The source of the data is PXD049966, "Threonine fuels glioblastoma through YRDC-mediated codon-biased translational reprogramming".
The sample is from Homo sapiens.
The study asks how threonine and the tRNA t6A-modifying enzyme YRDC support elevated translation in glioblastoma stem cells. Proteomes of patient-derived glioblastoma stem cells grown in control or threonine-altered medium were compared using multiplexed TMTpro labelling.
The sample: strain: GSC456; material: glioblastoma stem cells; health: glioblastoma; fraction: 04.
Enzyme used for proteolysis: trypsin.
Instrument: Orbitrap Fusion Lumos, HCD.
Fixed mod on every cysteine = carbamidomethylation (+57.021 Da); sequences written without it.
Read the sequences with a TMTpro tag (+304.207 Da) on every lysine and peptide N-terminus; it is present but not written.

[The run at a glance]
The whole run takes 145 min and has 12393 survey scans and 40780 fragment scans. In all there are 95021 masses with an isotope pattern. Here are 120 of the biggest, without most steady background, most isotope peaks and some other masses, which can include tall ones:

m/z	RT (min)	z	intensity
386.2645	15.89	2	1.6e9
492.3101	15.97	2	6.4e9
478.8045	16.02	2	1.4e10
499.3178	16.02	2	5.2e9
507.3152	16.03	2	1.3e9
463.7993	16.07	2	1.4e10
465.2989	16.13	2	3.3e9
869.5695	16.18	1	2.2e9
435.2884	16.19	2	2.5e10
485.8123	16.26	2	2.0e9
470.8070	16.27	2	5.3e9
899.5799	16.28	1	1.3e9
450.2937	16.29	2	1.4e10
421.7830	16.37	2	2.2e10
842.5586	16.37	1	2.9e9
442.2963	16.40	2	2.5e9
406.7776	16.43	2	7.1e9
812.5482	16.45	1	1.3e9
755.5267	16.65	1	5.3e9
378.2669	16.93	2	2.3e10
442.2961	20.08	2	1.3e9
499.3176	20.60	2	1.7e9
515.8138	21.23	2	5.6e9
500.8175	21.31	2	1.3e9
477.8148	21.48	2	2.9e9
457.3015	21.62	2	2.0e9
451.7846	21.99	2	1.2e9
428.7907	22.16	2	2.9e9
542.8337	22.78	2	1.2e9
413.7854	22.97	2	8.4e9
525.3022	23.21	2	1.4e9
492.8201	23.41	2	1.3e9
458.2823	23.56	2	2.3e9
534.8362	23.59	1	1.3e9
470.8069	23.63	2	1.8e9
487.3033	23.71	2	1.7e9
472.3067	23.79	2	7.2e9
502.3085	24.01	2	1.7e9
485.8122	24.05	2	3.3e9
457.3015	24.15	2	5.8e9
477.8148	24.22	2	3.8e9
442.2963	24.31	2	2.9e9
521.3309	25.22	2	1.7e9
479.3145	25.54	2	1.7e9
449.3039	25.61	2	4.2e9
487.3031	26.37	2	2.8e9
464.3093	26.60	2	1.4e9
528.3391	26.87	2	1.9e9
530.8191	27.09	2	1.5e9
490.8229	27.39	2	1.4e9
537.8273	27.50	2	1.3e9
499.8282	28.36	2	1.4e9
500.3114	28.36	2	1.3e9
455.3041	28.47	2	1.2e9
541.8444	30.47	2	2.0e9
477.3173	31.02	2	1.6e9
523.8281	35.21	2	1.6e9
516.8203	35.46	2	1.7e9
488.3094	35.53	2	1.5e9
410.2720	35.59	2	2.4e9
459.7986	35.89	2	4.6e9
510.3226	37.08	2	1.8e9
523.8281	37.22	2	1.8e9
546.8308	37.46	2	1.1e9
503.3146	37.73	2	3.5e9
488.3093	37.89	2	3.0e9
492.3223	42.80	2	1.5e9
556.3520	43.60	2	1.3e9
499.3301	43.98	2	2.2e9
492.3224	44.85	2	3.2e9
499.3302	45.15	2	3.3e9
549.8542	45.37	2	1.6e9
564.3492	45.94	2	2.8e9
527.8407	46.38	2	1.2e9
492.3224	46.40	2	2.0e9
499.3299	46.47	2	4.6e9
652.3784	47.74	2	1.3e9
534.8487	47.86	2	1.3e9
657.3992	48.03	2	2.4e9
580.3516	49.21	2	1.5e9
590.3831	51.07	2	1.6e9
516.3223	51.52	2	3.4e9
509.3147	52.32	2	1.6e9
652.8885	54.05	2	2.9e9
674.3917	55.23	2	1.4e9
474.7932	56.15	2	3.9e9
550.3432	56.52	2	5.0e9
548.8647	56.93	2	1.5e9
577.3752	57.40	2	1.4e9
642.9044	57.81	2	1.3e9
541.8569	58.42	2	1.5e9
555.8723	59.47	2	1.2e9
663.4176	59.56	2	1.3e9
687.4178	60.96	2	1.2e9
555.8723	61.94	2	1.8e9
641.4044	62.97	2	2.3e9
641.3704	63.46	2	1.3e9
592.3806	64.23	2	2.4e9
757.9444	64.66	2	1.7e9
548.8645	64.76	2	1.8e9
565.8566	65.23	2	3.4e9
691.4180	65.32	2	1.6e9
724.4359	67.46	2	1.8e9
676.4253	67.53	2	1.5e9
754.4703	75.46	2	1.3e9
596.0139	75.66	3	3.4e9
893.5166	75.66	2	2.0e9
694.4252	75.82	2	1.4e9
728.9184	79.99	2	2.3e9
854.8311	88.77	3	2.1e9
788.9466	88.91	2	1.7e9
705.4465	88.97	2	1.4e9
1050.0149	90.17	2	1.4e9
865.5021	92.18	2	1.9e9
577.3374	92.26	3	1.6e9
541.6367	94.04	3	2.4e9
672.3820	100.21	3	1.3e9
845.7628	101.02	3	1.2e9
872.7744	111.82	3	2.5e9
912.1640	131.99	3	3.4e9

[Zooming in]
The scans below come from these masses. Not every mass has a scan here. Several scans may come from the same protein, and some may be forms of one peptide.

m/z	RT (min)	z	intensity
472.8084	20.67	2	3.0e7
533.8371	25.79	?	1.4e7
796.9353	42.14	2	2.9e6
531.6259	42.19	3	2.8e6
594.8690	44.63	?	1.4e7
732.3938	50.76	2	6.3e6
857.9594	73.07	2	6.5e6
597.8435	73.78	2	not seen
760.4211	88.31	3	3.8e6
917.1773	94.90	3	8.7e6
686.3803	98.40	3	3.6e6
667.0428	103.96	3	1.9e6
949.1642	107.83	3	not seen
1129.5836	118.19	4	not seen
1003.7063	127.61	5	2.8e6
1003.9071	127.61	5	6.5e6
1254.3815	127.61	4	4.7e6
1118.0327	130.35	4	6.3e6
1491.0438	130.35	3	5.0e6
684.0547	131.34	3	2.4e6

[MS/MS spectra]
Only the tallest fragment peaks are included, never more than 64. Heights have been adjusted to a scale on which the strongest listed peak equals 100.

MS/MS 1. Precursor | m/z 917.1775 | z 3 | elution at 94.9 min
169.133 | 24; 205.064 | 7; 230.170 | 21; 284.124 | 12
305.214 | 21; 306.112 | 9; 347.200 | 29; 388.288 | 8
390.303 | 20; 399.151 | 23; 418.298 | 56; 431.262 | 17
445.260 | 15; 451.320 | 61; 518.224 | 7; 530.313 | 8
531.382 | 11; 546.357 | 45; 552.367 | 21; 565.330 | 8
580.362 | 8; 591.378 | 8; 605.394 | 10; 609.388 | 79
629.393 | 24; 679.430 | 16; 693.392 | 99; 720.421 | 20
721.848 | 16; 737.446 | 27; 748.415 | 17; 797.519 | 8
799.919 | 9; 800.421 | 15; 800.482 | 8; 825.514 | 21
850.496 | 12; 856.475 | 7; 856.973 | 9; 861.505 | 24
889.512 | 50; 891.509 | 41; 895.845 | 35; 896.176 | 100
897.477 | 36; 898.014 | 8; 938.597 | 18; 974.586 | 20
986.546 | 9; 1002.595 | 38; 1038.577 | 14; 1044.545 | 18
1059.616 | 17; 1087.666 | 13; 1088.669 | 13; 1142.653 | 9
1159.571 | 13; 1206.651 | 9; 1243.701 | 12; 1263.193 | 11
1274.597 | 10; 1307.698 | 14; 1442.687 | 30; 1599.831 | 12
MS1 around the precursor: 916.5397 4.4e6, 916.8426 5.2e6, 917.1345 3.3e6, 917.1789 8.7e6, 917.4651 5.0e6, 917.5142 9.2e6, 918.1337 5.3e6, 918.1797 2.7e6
Peptide call: ILM(ox)ADADGATKFPDVEK
How sure: 0.99
Annotated peaks:
ion	m/z
tag ion	305.214
a1	390.303
b1	418.298
y1	451.320
b2	531.382
y2	580.362
y3	679.430
b5-64	800.482
y10^2	850.496
b11^2	856.475
b11^2 isotope	856.973
y5	891.509
precursor-64^3	895.845
precursor-64^3 isotope	896.176
b7-64	986.546
y6	1038.577
Likely co-fragmented peptide: LQM(ox)PVLGM(ox)TPADDFCQGTK, 3+, precursor 917.13. Ions: b2 546.357, y2 552.367, y3 609.388, b3 693.392, y4 737.446, b5 889.512, y5 897.477, b6 1002.595, y6 1044.545, b7 1059.616, y7 1159.571, b8 1206.651, y8 1274.597, b9 1307.698, y10 1442.687

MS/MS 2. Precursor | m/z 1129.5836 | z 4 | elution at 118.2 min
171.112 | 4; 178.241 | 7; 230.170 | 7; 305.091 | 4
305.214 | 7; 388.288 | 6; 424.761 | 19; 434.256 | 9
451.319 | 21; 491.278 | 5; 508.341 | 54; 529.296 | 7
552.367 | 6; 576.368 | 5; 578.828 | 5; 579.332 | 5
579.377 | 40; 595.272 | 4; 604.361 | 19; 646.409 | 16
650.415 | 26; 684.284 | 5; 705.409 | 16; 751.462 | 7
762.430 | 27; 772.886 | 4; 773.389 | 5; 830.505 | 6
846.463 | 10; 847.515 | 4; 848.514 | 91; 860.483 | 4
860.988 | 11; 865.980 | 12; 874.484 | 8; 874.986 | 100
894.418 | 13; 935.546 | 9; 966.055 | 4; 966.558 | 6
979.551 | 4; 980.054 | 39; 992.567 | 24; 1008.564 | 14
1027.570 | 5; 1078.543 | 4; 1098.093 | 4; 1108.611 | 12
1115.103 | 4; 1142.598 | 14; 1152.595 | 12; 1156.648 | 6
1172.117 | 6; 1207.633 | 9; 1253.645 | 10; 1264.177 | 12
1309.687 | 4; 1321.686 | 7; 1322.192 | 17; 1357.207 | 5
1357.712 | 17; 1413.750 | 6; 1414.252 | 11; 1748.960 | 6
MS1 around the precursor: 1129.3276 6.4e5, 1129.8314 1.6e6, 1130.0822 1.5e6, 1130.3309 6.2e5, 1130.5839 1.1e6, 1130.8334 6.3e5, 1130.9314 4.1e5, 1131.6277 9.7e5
Peptide call: EGITGPPADSSKPIGPDDAIDALSSDFTCGSPTAAGK
How sure: 0.99
Annotated peaks:
ion	m/z
internal GI	171.112
internal CGS	305.091
tag ion	305.214
y6^2	424.761
b1	434.256
y1	451.319
b2	491.278
y2	508.341
a3	576.368
y3	579.377
internal PIGPDD	595.272
b3	604.361
y4	650.415
b4	705.409
y5	751.462
b5	762.430
y6-18	830.505
y6	848.514
b12-18^2	865.980
b12^2	874.986
y7	935.546
b14^2	980.054
y8	992.567
b15^2	1008.564
b8	1027.570
b9	1142.598
y9	1152.595
b18^2	1172.117
b19^2	1207.633
y10	1253.645
b20^2	1264.177
b21^2	1321.686
b21^2 isotope	1322.192
b22^2	1357.207
b23^2	1413.750
b23^2 isotope	1414.252
b12	1748.960

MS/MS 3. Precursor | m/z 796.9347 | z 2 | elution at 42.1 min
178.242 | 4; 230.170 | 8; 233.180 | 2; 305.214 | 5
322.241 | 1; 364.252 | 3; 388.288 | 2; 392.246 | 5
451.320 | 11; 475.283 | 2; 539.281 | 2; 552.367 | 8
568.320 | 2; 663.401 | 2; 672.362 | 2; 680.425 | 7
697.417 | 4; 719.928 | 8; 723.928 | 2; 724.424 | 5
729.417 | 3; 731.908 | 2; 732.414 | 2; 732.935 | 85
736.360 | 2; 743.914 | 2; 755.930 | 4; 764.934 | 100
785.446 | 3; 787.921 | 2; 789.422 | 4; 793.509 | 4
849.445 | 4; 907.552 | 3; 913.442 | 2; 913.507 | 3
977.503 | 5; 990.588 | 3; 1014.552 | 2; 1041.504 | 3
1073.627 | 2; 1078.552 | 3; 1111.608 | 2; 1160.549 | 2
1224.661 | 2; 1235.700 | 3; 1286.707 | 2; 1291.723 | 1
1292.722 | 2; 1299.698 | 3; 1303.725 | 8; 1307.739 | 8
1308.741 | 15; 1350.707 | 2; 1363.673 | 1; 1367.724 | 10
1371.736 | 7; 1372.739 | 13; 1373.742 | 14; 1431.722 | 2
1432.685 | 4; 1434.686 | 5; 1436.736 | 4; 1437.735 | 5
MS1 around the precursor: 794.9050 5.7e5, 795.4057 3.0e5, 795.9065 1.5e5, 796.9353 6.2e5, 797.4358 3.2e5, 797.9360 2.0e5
Peptide call: SM(ox)M(ox)NLQTK
How sure: 0.90
Annotated peaks:
ion	m/z
tag ion	305.214
a1	364.252
b1	392.246
y1	451.320
b2-64	475.283
b2	539.281
y2	552.367
y3-17	663.401
y3	680.425
b4-64	736.360
precursor-64^2	764.934
y4	793.509
b5-64	849.445
y5	907.552
b5	913.442
b6-64	977.503
y6-64	990.588
b6	1041.504
b7-64	1078.552

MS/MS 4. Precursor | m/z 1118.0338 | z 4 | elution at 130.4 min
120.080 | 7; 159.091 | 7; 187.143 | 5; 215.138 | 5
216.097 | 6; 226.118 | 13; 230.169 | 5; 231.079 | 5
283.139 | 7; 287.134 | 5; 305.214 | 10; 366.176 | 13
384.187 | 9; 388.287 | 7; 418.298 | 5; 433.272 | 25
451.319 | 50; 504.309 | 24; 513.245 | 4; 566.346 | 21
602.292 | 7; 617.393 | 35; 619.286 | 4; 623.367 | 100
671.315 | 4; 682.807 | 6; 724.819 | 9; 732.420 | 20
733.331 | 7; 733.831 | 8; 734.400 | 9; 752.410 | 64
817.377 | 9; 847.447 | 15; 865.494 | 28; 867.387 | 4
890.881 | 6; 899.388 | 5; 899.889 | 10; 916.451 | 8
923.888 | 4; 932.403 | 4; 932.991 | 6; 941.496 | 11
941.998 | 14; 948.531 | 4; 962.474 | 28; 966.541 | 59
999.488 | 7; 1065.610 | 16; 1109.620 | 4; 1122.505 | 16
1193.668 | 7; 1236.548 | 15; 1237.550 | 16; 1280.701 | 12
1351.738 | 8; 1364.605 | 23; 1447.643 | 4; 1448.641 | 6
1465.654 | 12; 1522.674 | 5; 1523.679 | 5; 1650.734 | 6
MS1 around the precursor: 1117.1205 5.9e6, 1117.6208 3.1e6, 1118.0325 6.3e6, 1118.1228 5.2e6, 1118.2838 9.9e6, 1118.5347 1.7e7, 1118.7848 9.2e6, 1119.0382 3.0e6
Peptide call: QAIDDDCNQTGQM(ox)TAGFLDWPQGTFASQVTLEGDK
How sure: 0.99
Annotated peaks:
ion	m/z
imm F	120.080
imm W	159.091
internal TL-28	187.143
internal TL	215.138
internal SQ	216.097
internal PQ	226.118
internal PQG	283.139
internal QTG	287.134
tag ion	305.214
internal PQGT	384.187
b1	433.272
y1	451.319
b2	504.309
y2	566.346
internal PQGTFA	602.292
b3	617.393
y3	623.367
b4	732.420
y4-18	734.400
y4	752.410
b5	847.447
y5	865.494
y15-17^2	932.991
y15^2	941.496
y15^2 isotope	941.998
y6-18	948.531
b6	962.474
y6	966.541
y7	1065.610
b7	1122.505
y8	1193.668
b8	1236.548
b8 isotope	1237.550
y9	1280.701
y10	1351.738
b9	1364.605
b10-18	1447.643
b10-18 isotope	1448.641
b10	1465.654
b11	1522.674
b11 isotope	1523.679
b12	1650.734

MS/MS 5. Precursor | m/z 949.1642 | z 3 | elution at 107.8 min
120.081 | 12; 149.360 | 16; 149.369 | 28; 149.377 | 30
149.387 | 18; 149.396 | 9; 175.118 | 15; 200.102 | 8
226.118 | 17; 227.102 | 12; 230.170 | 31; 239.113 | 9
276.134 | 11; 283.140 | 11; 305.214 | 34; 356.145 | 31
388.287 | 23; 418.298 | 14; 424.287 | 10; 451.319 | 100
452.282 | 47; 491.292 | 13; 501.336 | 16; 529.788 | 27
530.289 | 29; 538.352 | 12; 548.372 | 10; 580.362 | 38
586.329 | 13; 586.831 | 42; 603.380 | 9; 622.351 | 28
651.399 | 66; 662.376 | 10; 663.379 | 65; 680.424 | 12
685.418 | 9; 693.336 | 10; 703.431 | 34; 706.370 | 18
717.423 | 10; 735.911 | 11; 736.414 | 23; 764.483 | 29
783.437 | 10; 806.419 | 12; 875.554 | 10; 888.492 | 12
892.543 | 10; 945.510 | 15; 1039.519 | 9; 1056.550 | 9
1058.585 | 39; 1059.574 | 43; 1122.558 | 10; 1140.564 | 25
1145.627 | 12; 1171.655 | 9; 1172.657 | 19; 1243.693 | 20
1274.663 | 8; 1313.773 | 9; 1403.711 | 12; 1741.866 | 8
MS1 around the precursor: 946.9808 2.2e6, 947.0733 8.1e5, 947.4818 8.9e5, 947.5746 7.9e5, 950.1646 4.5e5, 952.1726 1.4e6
Peptide call: FPNPQGLSEEM(ox)FQQQLAEK
How sure: 0.99
Annotated peaks:
ion	m/z
imm F	120.081
internal PQG	283.140
tag ion	305.214
a1	424.287
y1	451.319
b1	452.282
y2	580.362
y3	651.399
b3	663.379
y4	764.483
b5	888.492
y5	892.543
b6	945.510
b7	1058.585
y17-17^2	1140.564
b8	1145.627
b9	1274.663
b10	1403.711

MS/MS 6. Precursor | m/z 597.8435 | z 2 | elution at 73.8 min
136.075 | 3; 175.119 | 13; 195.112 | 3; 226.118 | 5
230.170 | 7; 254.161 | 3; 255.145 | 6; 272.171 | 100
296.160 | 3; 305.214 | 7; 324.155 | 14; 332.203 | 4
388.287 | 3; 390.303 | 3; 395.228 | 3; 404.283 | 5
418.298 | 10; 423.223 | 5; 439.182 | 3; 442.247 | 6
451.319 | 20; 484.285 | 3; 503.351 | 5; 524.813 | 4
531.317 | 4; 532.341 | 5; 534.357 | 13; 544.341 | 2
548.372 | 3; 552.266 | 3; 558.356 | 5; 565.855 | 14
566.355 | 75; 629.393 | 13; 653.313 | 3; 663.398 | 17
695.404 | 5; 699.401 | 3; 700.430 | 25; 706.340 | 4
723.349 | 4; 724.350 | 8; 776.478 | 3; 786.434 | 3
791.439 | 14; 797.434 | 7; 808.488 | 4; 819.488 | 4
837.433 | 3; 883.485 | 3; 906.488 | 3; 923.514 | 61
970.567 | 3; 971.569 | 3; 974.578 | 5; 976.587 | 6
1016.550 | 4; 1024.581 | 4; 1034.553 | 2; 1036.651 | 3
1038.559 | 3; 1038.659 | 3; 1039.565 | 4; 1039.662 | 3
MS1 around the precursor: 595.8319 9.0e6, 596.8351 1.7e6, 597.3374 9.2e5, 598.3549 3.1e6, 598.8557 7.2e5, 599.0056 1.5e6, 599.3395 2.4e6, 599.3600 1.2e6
Peptide call: LNYLDPR
How sure: 0.95
Annotated peaks:
ion	m/z
imm Y	136.075
y1	175.119
y2-18	254.161
y2-17	255.145
y2	272.171
tag ion	305.214
a1	390.303
b1	418.298
b2	532.341
b3	695.404
b4	808.488
b5-17	906.488
b5	923.514

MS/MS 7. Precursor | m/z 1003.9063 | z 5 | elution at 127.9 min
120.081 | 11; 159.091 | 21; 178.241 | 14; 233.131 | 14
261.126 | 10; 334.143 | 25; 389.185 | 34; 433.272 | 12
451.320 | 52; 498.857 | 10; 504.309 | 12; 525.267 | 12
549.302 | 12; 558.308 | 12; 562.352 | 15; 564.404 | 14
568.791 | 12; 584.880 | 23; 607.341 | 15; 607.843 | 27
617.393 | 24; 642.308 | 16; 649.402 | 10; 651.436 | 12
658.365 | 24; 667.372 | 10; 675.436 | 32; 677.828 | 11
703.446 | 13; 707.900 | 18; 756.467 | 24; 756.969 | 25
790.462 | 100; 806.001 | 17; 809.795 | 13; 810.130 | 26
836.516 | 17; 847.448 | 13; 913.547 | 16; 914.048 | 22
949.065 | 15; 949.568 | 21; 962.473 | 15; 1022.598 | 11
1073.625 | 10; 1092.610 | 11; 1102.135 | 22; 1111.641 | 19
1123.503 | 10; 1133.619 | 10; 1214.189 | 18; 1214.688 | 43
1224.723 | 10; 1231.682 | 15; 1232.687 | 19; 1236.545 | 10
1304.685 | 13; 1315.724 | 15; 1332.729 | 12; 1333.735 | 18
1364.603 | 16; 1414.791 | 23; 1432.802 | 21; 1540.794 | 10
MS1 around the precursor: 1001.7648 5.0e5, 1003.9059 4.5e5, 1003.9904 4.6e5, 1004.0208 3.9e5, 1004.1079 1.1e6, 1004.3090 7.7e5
Peptide call: QAIDDDCNQTGQM(ox)TAGFLDWPQGTFASQVTLEGDKLK with an M+1 precursor
How sure: 0.65
Competing matches: QAIDDDCNQTGQMTAGFLDW(ox)PQGTFASQVTLEGDKLK with an M+1 precursor (0.30)
Same sequence; the site is what is uncertain.
Annotated peaks for the first candidate:
ion	m/z
imm F	120.081
imm W	159.091
b1	433.272
y1	451.320
y3^2	498.857
b2	504.309
y2	564.404
y5^2	584.880
b3	617.393
y6^2	649.402
y8^2	756.467
y8^2 isotope	756.969
y9^2	806.001
y17^3	809.795
y17^3 isotope	810.130
b5	847.448
y11^2	913.547
y11^2 isotope	914.048
y12^2	949.065
y12^2 isotope	949.568
b6	962.473
y13^2	1022.598
y17^2	1214.189
y17^2 isotope	1214.688
b8	1236.545
b9	1364.603

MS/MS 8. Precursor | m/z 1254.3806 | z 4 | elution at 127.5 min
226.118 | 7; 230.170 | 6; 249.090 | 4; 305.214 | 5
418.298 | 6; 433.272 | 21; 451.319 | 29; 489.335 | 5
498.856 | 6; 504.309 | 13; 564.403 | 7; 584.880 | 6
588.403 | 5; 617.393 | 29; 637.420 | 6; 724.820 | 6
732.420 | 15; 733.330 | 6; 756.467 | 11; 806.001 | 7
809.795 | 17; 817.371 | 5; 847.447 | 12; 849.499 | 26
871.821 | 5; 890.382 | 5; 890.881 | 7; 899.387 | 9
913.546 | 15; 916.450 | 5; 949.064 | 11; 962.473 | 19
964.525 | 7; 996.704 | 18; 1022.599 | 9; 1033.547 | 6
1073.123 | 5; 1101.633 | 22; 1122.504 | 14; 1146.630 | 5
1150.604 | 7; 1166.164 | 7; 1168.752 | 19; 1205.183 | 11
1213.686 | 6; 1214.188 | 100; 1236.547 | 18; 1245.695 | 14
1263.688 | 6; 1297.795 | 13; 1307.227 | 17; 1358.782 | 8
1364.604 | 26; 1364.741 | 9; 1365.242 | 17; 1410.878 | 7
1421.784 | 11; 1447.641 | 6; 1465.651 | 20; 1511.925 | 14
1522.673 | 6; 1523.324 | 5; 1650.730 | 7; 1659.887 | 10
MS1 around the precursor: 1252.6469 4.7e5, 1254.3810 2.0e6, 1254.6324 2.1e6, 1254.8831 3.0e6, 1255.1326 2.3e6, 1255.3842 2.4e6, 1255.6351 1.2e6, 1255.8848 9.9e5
Against scan 4, the neutral mass is about 545.39 Da heavier. Recurring here: that scan's b6, b7, b8, b9, b10, b11, b12 and y1. Shifted by that mass, divided by the ion's charge: that scan's y3 to 1168.752 (y5 here), y4 to 1297.795 (y6 here), y5 to 1410.878 (y7 here), y6 to 1511.925 (y8 here), y15^2 to 1214.188 (y17^2 here).
Peptide call: QAIDDDCNQTGQM(ox)TAGFLDWPQGTFASQVTLEGDKLK
How sure: 0.99
Annotated peaks:
ion	m/z
internal PQ	226.118
internal M(ox)T	249.090
tag ion	305.214
b1	433.272
y1	451.319
y3^2	498.856
b2	504.309
y2	564.403
y5^2	584.880
b3	617.393
b4	732.420
y8^2	756.467
y9^2	806.001
y17^3	809.795
b5	847.447
y18^3	871.821
y11^2	913.546
y12^2	949.064
b6	962.473
y3	996.704
y13^2	1022.599
y14^2	1073.123
y15^2	1101.633
b7	1122.504
y5	1168.752
y17-18^2	1205.183
y17^2	1214.188
b8	1236.547
y6	1297.795
y18^2	1307.227
b9	1364.604
y19^2	1364.741
y19^2 isotope	1365.242
y7	1410.878
b10-18	1447.641
b10	1465.651
y8	1511.925
b11	1522.673
y22^2	1523.324
b12	1650.730

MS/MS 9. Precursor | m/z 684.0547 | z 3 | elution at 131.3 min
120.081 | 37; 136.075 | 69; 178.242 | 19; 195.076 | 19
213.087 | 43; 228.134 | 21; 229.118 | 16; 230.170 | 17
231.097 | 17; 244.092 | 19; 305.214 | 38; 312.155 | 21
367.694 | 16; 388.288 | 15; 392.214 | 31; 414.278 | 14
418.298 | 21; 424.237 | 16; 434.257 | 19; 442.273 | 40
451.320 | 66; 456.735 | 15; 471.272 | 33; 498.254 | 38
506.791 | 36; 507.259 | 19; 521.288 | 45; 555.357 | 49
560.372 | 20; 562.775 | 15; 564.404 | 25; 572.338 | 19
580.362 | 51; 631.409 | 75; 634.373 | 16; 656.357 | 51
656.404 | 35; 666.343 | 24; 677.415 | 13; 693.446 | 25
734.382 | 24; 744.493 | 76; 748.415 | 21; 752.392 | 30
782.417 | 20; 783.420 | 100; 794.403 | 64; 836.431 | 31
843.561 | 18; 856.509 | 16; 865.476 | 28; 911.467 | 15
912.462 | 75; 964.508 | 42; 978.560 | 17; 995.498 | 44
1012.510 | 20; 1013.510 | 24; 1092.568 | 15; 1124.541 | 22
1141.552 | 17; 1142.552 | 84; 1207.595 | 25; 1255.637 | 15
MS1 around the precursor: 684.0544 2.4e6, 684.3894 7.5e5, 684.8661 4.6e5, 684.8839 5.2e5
Peptide call: VVGALVDQGIFEELTR
How sure: 0.90
Annotated peaks:
ion	m/z
imm F	120.081
tag ion	305.214
b3	560.372
b4	631.409
b5	744.493
y6	794.403
b6	843.561
y8	964.508
y9	1092.568
y10	1207.595

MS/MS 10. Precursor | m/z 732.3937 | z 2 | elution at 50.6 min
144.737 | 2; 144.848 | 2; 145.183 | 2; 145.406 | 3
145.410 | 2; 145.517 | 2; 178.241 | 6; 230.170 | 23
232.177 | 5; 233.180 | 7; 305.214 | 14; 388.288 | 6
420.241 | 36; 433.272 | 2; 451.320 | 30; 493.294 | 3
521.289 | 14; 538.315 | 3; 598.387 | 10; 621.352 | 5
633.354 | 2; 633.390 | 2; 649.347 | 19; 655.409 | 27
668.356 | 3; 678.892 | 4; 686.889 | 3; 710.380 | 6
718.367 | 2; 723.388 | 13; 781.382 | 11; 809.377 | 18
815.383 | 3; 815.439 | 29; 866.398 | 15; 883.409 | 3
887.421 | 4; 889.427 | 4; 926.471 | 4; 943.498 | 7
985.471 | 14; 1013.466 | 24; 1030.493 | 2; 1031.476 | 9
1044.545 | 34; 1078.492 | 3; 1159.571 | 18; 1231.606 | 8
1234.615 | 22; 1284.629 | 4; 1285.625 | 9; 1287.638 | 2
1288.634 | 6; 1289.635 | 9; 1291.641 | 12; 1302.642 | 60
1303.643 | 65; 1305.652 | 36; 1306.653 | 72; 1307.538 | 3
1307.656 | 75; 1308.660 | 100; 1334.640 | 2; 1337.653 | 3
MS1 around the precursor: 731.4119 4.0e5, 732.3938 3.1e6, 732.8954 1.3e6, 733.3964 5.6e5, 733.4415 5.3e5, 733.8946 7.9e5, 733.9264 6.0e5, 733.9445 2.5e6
Peptide call: DTQCGFK
How sure: 0.99
Annotated peaks:
ion	m/z
tag ion	305.214
b1	420.241
y1	451.320
a2	493.294
b2	521.289
y2	598.387
a3	621.352
b3	649.347
y3	655.409
precursor-18^2	723.388
a4	781.382
b4	809.377
y4	815.439
b5	866.398
y5-17	926.471
y5	943.498
a6	985.471
b6	1013.466
y6	1044.545

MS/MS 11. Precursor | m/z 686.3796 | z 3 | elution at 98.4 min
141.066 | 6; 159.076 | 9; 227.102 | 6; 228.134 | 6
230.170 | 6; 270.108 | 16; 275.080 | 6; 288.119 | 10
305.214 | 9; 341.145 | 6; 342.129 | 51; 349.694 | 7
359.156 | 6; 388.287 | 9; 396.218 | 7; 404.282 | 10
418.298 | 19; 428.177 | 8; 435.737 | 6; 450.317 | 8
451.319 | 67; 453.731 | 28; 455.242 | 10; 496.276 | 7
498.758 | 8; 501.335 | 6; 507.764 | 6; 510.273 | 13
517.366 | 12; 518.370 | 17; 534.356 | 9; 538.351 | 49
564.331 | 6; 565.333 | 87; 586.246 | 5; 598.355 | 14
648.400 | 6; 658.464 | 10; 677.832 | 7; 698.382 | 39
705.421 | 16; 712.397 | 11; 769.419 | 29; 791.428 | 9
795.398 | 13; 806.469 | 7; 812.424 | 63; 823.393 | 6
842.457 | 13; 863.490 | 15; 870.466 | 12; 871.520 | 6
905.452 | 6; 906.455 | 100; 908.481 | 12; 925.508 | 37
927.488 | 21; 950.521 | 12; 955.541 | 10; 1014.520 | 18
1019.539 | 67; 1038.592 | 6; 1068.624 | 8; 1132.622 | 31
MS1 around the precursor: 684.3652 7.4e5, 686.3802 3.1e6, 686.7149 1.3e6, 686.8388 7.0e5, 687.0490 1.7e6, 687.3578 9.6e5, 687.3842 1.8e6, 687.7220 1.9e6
Peptide call: IM(ox)PEDIIINCSK
How sure: 0.99
Annotated peaks:
ion	m/z
internal PE	227.102
internal IN	228.134
internal NC	275.080
tag ion	305.214
internal PED	342.129
y3^2	349.694
b1	418.298
y1	451.319
b2-64	501.335
y2	538.351
b2	565.333
y3	698.382
b4	791.428
y4-17	795.398
y4	812.424
b5-64	842.457
b5	906.455
y5-17	908.481
y5	925.508
b6-64	955.541
b6	1019.539
y6	1038.592
b7-64	1068.624
b7	1132.622

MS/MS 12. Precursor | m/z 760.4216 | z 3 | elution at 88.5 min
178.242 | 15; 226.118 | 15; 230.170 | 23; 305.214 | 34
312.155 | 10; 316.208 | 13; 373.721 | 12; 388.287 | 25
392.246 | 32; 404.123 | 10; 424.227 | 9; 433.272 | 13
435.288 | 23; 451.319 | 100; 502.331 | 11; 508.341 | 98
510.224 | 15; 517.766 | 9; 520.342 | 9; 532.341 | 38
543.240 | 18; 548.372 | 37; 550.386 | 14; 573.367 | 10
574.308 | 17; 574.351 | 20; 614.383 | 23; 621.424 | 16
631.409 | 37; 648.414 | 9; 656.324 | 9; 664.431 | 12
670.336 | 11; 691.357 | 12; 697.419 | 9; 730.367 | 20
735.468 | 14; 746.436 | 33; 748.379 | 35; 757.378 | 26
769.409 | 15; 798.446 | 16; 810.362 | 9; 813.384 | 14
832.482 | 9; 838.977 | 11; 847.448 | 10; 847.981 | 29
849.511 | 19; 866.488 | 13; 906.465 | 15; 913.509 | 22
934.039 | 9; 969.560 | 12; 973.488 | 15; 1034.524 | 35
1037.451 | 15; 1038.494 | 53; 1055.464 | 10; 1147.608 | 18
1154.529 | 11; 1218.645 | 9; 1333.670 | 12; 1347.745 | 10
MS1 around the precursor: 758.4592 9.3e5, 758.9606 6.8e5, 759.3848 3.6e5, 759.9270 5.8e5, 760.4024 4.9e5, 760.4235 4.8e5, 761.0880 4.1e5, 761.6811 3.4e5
Peptide call: none found
Several fragments fit a peptide of similar m/z: QVVDCQLADVNNIGK, 3+, precursor 761.09. Ions: y1 451.319, y2 508.341, b2 532.341, y3 621.424, b3 631.409, y4 735.468, b4 746.436, y5 849.511, b5 906.465, b6 1034.524, b7 1147.608, b8 1218.645, b9 1333.670

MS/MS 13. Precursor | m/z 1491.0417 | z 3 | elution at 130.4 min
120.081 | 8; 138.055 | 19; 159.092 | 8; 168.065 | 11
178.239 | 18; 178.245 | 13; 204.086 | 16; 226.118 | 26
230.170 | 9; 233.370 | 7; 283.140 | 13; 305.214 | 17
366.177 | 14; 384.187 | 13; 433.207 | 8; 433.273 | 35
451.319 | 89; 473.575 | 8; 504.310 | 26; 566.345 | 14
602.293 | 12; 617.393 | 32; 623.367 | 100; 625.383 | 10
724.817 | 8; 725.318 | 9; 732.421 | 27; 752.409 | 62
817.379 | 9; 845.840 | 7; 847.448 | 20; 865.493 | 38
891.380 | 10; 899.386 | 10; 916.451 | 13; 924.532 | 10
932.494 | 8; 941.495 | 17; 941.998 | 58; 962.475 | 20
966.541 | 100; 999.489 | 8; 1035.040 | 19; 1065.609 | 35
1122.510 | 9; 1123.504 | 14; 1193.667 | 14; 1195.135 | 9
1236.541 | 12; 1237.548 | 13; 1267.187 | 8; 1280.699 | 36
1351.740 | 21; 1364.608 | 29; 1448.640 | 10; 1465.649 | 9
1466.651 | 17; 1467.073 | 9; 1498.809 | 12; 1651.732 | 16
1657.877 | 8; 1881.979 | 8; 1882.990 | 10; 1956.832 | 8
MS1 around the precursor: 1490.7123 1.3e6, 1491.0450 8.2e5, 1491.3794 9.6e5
Peptide call: QAIDDDCNQTGQM(ox)TAGFLDWPQGTFASQVTLEGDK with an M+2 precursor
How sure: 0.70
Competing matches: QAIDDDCNQTGQ(deam)M(ox)TAGFLDWPQGTFASQVTLEGDK with an M+1 precursor (0.15); QAIDDDCNQTGQMTAGFLDW(ox)PQGTFASQVTLEGDK with an M+2 precursor (0.10)
Annotated peaks for the first candidate:
ion	m/z
imm F	120.081
imm W	159.092
internal PQ	226.118
internal PQG	283.140
tag ion	305.214
internal PQGT	384.187
internal GFLD	433.207
b1	433.273
y1	451.319
b2	504.310
y2	566.345
internal PQGTFA	602.293
b3	617.393
y3	623.367
b4	732.421
y4	752.409
b5	847.448
y5	865.493
y15-18^2	932.494
y15^2	941.495
y15^2 isotope	941.998
b6	962.475
y6	966.541
y7	1065.609
b7	1122.510
b7 isotope	1123.504
y8	1193.667
b8	1236.541
b8 isotope	1237.548
y9	1280.699
y10	1351.740
b9	1364.608
b10	1465.649
b10 isotope	1466.651
y11	1498.809
y15	1881.979
y15 isotope	1882.990

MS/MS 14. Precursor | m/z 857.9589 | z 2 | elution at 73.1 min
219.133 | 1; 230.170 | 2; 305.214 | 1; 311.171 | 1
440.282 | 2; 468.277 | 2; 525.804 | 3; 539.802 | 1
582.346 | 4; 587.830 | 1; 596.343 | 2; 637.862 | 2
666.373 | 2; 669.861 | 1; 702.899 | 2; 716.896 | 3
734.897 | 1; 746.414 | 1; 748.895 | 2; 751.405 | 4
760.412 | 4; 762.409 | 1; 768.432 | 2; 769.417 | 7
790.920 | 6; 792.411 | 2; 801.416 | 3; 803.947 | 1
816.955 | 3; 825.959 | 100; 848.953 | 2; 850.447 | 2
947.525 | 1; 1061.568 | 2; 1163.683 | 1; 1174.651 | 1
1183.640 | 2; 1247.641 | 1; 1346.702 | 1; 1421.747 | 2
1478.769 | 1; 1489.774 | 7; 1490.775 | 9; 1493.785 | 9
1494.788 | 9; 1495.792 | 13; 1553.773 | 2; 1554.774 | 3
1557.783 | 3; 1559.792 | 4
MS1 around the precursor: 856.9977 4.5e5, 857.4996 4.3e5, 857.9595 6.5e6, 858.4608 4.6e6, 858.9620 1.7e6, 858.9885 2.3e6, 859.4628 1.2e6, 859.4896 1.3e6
Peptide call: YSGRPVNLM(ox)GTSL
How sure: 0.90
Annotated peaks:
ion	m/z
y2	219.133
tag ion	305.214
a1	440.282
b1	468.277
b7^2	539.802
b8-17^2	587.830
b8^2	596.343
b9^2	669.861
b11^2	748.895
b4-17	751.405
b4	768.432
b12^2	792.411
precursor-64^2	825.959
precursor-18^2	848.953
b6-17	947.525
b7-17	1061.568
b8-17	1174.651
y12-64	1183.640
y12	1247.641
b11-18	1478.769

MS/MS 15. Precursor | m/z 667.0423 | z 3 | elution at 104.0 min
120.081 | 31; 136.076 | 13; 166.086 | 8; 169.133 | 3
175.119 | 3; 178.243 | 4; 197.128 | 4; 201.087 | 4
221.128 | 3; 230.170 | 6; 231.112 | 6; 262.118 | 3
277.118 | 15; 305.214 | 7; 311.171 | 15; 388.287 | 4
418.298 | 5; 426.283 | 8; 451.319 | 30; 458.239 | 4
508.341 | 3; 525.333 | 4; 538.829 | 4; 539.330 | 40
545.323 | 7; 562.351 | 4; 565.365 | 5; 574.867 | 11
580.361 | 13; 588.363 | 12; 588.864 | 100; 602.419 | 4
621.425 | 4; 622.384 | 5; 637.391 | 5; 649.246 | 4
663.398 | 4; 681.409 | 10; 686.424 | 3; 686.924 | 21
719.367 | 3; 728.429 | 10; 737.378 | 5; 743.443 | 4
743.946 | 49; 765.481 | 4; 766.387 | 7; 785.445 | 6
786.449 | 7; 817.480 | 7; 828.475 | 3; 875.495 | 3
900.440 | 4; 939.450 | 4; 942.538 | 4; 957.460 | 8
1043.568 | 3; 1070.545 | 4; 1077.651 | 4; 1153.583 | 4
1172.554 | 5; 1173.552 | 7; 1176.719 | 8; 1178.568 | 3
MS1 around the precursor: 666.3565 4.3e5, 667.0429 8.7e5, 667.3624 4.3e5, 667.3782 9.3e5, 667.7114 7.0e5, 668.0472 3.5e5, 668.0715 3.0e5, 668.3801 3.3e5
Peptide call: no confident match

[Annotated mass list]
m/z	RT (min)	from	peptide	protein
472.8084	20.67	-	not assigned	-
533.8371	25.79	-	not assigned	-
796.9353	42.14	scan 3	SM(ox)M(ox)NLQTK	TOP1
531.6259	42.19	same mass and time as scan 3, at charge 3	SM(ox)M(ox)NLQTK	TOP1
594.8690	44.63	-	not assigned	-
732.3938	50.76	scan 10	DTQCGFK	ALG5
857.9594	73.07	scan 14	YSGRPVNLM(ox)GTSL	CDK5RAP3
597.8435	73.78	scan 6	LNYLDPR	TOP1 (or a close relative)
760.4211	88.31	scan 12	not assigned	-
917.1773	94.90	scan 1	ILM(ox)ADADGATKFPDVEK	ALG5
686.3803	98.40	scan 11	IM(ox)PEDIIINCSK	TOP1
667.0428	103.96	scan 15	not assigned	-
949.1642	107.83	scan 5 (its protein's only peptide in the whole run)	FPNPQGLSEEM(ox)FQQQLAEK	BCL9 (rests on one peptide)
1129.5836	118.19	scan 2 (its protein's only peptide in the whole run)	EGITGPPADSSKPIGPDDAIDALSSDFTCGSPTAAGK	CAST (rests on one peptide)
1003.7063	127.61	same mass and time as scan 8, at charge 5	QAIDDDCNQTGQM(ox)TAGFLDWPQGTFASQVTLEGDKLK	ETFB
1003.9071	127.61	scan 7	QAIDDDCNQTGQM(ox)TAGFLDWPQGTFASQVTLEGDKLK with an M+1 precursor (site uncertain)	ETFB
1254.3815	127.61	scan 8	QAIDDDCNQTGQM(ox)TAGFLDWPQGTFASQVTLEGDKLK	ETFB
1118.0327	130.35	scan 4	QAIDDDCNQTGQM(ox)TAGFLDWPQGTFASQVTLEGDK	ETFB
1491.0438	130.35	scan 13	QAIDDDCNQTGQM(ox)TAGFLDWPQGTFASQVTLEGDK with an M+2 precursor (modification uncertain)	ETFB
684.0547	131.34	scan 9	VVGALVDQGIFEELTR	TBC1D9B

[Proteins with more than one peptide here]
- Scans 1 and 10: 2 peptides of Dolichyl-phosphate beta-glucosyltransferase (ALG5, Q9Y673). These scans cover residues 159-175 and 233-239 of its 324 residues.
- Scans 3, 6 and 11: 3 peptides of DNA topoisomerase 1 (TOP1, P11387). These scans cover residues 377-388, 643-650 and 721-727 of its 765 residues. 1 of the peptides could also come from a close relative.
- Scans 4, 7, 8 and 13: 2 peptides of Electron transfer flavoprotein subunit beta (ETFB, P38117). These scans cover residues 125-161 of its 255 residues.